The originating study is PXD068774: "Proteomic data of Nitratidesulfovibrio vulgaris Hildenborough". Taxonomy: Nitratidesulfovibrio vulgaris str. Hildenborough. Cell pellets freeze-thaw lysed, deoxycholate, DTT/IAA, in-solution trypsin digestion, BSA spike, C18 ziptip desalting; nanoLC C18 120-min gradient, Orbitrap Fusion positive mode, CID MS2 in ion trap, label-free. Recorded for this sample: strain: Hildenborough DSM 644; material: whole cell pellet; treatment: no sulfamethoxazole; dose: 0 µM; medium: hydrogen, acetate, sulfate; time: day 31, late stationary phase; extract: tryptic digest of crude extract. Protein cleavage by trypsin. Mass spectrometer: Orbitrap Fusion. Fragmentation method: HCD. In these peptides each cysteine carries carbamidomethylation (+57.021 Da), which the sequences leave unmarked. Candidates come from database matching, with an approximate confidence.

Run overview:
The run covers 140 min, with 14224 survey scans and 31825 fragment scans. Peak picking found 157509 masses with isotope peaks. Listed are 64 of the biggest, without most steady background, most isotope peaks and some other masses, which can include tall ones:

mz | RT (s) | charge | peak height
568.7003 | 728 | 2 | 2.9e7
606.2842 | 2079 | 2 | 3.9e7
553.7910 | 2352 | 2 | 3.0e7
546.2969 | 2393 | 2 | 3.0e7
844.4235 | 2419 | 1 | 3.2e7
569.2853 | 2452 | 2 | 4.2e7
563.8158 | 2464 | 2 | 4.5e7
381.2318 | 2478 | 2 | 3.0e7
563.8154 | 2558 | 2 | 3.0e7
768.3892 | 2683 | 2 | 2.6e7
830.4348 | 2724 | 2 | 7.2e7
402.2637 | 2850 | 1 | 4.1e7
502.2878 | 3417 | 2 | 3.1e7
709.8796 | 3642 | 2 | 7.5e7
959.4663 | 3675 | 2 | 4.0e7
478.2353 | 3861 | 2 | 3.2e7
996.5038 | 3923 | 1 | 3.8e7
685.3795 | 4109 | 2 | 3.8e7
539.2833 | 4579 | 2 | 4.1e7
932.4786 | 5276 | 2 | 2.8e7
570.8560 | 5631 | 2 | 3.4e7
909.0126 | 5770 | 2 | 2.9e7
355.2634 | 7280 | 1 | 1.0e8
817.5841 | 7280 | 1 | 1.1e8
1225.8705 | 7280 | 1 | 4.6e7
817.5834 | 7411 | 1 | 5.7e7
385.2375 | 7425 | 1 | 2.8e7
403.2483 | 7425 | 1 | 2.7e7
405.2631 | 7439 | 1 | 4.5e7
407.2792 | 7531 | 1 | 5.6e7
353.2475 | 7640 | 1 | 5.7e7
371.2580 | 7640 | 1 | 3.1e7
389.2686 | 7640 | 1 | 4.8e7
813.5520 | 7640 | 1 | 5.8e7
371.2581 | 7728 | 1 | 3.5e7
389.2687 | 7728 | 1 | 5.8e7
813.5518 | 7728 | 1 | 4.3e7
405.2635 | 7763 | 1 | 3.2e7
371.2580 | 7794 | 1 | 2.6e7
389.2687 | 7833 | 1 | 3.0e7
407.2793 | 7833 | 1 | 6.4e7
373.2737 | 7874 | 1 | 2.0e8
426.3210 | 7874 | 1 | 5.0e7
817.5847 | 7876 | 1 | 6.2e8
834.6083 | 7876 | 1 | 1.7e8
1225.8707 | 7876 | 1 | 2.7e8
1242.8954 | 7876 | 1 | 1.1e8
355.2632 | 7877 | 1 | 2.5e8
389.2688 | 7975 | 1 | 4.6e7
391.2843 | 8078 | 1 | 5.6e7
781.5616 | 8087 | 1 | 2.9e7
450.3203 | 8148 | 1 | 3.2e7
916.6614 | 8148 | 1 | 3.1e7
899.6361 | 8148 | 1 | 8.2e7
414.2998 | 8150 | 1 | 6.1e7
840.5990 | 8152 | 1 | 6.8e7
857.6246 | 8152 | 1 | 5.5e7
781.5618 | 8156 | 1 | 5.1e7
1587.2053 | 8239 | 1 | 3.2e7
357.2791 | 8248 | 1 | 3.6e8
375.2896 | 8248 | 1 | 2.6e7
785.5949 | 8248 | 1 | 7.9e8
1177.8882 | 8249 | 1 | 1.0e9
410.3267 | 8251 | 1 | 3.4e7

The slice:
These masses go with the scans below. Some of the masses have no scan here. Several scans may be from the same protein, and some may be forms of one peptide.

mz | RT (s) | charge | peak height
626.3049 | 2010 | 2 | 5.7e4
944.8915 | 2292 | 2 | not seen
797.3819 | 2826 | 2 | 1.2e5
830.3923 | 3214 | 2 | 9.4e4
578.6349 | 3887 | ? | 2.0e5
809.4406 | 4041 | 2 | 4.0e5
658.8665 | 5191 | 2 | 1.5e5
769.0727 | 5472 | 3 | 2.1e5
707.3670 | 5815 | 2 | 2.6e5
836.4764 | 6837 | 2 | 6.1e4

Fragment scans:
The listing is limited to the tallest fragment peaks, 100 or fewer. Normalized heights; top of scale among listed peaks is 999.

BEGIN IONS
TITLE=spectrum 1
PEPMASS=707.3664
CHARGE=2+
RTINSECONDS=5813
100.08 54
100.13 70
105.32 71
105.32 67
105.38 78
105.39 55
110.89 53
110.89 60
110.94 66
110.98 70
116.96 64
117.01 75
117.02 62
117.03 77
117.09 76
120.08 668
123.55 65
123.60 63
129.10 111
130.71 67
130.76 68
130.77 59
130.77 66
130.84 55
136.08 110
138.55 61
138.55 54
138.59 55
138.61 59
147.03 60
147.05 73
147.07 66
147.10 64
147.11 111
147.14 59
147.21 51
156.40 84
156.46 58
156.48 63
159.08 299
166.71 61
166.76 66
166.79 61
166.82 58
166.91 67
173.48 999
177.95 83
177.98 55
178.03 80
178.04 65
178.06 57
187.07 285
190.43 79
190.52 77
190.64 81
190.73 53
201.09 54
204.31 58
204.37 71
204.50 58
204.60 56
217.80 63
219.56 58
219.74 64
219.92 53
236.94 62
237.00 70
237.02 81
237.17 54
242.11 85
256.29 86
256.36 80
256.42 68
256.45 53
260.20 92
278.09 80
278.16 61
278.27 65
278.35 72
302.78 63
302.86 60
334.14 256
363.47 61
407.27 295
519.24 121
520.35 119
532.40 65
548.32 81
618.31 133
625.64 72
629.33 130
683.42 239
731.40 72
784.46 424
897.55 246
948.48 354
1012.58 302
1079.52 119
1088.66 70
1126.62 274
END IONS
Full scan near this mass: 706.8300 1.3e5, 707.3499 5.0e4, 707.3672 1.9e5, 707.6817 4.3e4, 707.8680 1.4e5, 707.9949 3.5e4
Top candidate: DATNDLTYLFLK (confidence 0.99)
Protein: Isethionate sulfite-lyase (iseG, Q727N1)
Peak assignments: 120.08: imm(F), 129.10: y1-H2O, 136.08: imm(Y), 147.11: y1, 159.08: a2, 187.07: b2, 260.20: y2, 407.27: y3, 520.35: y4, 683.42: y5, 784.46: y6, 897.55: y7, 1012.58: y8, 1126.62: y9
Likely interfering peptide: ADFMGLDDSKWK [z=2] - 334.14: b3, 548.32: y4, 948.48: y8, 1079.52: y9

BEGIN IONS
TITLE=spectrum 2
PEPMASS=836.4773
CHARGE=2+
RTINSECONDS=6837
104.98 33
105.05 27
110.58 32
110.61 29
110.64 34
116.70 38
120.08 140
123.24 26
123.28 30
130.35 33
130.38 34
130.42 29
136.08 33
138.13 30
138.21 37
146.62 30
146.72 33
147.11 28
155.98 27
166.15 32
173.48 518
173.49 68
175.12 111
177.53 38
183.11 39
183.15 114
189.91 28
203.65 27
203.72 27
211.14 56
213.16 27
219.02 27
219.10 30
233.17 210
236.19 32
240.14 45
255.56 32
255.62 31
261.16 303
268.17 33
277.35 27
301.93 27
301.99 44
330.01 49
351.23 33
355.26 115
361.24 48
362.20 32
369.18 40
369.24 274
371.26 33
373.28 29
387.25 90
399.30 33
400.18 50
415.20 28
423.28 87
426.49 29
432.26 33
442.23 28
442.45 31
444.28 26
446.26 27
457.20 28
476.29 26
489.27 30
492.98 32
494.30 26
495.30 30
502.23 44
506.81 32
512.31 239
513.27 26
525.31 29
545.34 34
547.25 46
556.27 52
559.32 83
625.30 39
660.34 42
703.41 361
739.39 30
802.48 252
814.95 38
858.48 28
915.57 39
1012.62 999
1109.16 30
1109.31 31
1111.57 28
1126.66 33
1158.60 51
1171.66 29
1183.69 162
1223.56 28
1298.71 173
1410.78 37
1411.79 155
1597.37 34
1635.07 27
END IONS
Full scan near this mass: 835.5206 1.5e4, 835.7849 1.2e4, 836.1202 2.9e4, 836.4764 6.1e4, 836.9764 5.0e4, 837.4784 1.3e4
Top candidate: IFLDGNPIVGTLTGVR (confidence 0.99)
Protein: Formate acetyltransferase, putative (DVU_2272, Q729S7)
Peak assignments: 120.08: imm(F), 175.12: y1, 183.15: internal PI-CO, 211.14: internal PI, 233.17: a2, 261.16: b2, 400.18: internal LDGN, 432.26: y4, 489.27: b4, 506.81: y10 2+, 545.34: y5, 660.34: b6, 703.41: y7, 802.48: y8, 915.57: y9, 1012.62: y10, 1126.66: y11, 1183.69: y12, 1298.71: y13, 1411.79: y14

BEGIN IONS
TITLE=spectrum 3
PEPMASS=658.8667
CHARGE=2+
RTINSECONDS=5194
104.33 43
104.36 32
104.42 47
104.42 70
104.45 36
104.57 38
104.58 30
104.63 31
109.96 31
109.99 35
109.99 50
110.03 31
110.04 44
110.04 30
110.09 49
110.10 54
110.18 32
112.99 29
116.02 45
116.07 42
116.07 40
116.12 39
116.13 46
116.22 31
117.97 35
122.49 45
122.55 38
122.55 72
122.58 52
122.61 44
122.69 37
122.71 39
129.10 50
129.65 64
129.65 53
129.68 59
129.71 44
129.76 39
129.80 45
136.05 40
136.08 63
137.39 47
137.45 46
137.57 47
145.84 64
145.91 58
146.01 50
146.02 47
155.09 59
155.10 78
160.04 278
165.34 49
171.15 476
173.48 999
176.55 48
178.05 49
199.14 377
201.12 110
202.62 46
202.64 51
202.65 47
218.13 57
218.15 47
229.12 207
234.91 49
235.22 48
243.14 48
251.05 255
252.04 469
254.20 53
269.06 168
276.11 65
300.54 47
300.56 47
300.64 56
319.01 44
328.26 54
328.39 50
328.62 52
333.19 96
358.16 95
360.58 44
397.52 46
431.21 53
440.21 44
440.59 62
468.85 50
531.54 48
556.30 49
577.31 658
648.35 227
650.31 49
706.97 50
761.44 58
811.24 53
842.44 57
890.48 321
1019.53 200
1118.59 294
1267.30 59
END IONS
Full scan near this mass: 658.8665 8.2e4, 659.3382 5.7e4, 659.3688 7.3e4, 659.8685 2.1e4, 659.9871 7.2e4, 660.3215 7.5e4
Top candidate: VVVEEIAPFWK (confidence 0.99)
Protein: Isethionate sulfite-lyase (iseG, Q727N1)
Peak assignments: 129.10: y1-H2O, 171.15: a2, 199.14: b2, 333.19: y2, 358.16: internal VEE, 431.21: internal PFW, 556.30: b5, 577.31: y4, 648.35: y5, 761.44: y6, 890.48: y7, 1019.53: y8, 1118.59: y9

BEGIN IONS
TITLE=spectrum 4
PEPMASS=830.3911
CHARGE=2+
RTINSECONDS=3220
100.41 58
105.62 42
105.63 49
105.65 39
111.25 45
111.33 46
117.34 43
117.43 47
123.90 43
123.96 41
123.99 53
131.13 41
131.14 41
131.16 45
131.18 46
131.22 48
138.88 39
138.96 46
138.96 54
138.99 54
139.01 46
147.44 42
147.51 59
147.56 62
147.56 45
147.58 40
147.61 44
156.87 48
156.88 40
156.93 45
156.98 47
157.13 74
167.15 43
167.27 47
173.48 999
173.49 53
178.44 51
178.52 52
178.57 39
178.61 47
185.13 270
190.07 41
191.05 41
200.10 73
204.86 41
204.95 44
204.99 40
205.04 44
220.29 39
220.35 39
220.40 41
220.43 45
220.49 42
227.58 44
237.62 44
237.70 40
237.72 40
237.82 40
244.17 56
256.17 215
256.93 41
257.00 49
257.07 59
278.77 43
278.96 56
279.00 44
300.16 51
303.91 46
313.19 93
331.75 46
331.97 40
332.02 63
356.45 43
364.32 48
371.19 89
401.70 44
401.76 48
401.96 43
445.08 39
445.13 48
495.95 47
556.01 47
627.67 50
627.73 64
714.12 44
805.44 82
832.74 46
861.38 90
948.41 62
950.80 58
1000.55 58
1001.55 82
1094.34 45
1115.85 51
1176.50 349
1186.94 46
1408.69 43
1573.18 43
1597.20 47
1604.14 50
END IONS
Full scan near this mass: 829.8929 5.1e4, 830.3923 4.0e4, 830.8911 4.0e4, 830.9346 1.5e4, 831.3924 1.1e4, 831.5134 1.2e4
Top candidate: IAALDPMSPCDNVEK (confidence 0.90)
Protein: Isethionate sulfite-lyase (iseG, Q727N1)
Peak assignments: 157.13: a2, 185.13: b2, 256.17: b3, 861.38: y7, 948.41: y8, 1176.50: y10

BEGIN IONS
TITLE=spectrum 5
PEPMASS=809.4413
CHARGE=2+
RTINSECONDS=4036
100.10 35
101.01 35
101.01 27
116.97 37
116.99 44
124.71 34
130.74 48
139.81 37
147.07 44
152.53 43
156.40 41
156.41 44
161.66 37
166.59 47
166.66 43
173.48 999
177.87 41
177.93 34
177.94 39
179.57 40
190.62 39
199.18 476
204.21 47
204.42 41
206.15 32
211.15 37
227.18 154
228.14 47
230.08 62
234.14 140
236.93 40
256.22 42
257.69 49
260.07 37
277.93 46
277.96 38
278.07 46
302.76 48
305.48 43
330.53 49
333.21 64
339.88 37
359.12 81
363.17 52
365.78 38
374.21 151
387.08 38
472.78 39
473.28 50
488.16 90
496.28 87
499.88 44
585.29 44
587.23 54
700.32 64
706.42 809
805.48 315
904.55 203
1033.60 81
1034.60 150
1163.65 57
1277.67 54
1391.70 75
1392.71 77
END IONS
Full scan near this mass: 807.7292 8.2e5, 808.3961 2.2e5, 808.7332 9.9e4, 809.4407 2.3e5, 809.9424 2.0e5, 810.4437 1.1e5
Top candidate: LINDEEVVPLYVSK (confidence 0.99)
Protein: Isethionate sulfite-lyase (iseG, Q727N1)
Peak assignments: 199.18: a2, 211.15: internal PL, 227.18: b2, 228.14: internal IN, 230.08: internal ND, 234.14: y2, 333.21: y3, 359.12: internal NDE, 374.21: internal PLY, 488.16: internal NDEE, 496.28: y4, 585.29: b5, 706.42: y6, 805.48: y7, 904.55: y8, 1033.60: y9, 1277.67: y11, 1391.70: y12, 1392.71: y12 isotope

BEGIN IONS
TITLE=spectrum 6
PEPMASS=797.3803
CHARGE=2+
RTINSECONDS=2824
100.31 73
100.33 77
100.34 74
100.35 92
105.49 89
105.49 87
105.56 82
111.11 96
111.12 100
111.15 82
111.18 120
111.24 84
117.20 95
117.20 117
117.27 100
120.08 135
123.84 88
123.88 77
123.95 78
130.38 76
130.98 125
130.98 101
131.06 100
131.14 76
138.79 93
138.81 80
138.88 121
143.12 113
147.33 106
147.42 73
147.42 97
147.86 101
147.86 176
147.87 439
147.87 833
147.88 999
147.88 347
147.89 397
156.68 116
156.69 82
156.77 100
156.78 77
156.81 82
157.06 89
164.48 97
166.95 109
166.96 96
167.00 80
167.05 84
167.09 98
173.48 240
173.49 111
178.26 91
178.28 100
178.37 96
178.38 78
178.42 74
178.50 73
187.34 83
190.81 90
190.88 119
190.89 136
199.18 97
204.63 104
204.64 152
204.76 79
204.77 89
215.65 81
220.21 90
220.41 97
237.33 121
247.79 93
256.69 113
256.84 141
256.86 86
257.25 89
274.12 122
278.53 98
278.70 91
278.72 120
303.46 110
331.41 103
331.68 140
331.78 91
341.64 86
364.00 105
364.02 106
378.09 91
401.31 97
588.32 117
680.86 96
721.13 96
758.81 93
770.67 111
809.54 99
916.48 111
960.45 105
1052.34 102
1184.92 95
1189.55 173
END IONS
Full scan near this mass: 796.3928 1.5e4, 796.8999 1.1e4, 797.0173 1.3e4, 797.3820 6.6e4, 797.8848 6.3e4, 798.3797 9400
Top candidate: GSFITQEDQPCLAK (confidence 0.50)
Protein: Formate acetyltransferase, putative (DVU_2272, Q729S7), if the peptide is right
Peak assignments: 120.08: imm(F), 274.12: b3-H2O, 588.32: y5, 960.45: y8, 1189.55: y10

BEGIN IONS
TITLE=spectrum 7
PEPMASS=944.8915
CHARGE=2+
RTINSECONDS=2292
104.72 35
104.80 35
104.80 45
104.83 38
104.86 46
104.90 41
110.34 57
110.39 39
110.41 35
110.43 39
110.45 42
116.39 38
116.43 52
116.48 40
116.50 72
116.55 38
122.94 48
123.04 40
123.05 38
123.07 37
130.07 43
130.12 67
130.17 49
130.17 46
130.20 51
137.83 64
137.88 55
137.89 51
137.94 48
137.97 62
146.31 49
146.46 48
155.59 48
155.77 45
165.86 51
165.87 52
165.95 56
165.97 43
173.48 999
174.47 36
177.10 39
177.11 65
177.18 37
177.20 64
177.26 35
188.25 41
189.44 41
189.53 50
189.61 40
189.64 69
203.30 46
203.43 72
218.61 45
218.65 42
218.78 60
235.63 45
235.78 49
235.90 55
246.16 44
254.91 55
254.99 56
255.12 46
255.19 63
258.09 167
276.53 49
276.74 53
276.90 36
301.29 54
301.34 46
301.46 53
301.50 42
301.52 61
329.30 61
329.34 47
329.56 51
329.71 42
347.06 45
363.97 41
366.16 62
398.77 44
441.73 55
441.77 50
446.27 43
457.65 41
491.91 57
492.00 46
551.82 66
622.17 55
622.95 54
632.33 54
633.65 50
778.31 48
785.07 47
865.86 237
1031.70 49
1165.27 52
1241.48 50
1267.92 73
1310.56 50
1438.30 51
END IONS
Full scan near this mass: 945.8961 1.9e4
Top candidate: SAPCYGNNDDYADSIAR (confidence 0.90)
Protein: Isethionate sulfite-lyase (iseG, Q727N1)
Peak assignments: 246.16: y2, 446.27: y4, 865.86: y15 2+, 1310.56: y12

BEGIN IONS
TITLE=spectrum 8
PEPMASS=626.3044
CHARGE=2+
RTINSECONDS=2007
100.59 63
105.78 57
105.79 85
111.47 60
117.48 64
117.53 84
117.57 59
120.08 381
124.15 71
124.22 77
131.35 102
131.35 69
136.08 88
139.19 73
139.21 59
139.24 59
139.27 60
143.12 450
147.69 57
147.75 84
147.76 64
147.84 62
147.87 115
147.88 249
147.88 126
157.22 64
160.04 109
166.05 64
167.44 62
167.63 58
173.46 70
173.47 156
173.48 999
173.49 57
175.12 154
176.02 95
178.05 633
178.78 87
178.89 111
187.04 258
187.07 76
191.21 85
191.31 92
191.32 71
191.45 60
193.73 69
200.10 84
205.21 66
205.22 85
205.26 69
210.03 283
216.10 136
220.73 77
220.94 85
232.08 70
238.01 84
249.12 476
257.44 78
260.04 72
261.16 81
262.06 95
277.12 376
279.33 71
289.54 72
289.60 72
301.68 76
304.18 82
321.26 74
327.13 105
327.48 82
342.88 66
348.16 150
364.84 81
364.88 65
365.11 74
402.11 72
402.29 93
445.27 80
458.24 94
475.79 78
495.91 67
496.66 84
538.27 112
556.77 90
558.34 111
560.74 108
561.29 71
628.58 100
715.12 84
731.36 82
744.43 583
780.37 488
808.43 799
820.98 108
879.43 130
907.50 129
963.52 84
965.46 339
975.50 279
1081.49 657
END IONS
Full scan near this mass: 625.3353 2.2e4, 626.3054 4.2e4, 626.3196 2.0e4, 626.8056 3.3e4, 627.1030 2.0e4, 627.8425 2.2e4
Top candidate: FEACPTTLANK (confidence 0.98)
Protein: Formate acetyltransferase, putative (DVU_2272, Q729S7)
Peak assignments: 120.08: imm(F), 249.12: a2, 261.16: y2, 277.12: b2, 348.16: b3, 744.43: y7, 975.50: y9
Likely interfering peptide: SAGAYACLPEGR [z=2] - 175.12: y1, 216.10: b3, 458.24: y4, 731.36: y6, 965.46: y8

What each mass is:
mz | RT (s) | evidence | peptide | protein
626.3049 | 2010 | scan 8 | FEACPTTLANK | Formate acetyltransferase, putative (Q729S7)
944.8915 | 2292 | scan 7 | SAPCYGNNDDYADSIAR | iseG
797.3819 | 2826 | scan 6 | GSFITQEDQPCLAK (only a guess) | Formate acetyltransferase, putative (Q729S7), if the peptide is right
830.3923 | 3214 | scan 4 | IAALDPMSPCDNVEK | iseG
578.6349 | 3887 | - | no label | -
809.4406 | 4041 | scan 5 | LINDEEVVPLYVSK | iseG
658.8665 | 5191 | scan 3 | VVVEEIAPFWK | iseG
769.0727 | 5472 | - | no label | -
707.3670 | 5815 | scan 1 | DATNDLTYLFLK | iseG
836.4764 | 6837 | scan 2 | IFLDGNPIVGTLTGVR | Formate acetyltransferase, putative (Q729S7)

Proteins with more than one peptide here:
- Scans 1, 3, 4, 5 and 7: 5 peptides of Isethionate sulfite-lyase (iseG, Q727N1). These scans cover residues 137-147, 215-229, 386-397, 438-451 and 636-652 of its 828 residues.
- Scans 2 and 8: 2 peptides of Formate acetyltransferase, putative (DVU_2272, Q729S7). These scans cover residues 82-97 and 207-217 of its 817 residues. Scan 6 may belong here too.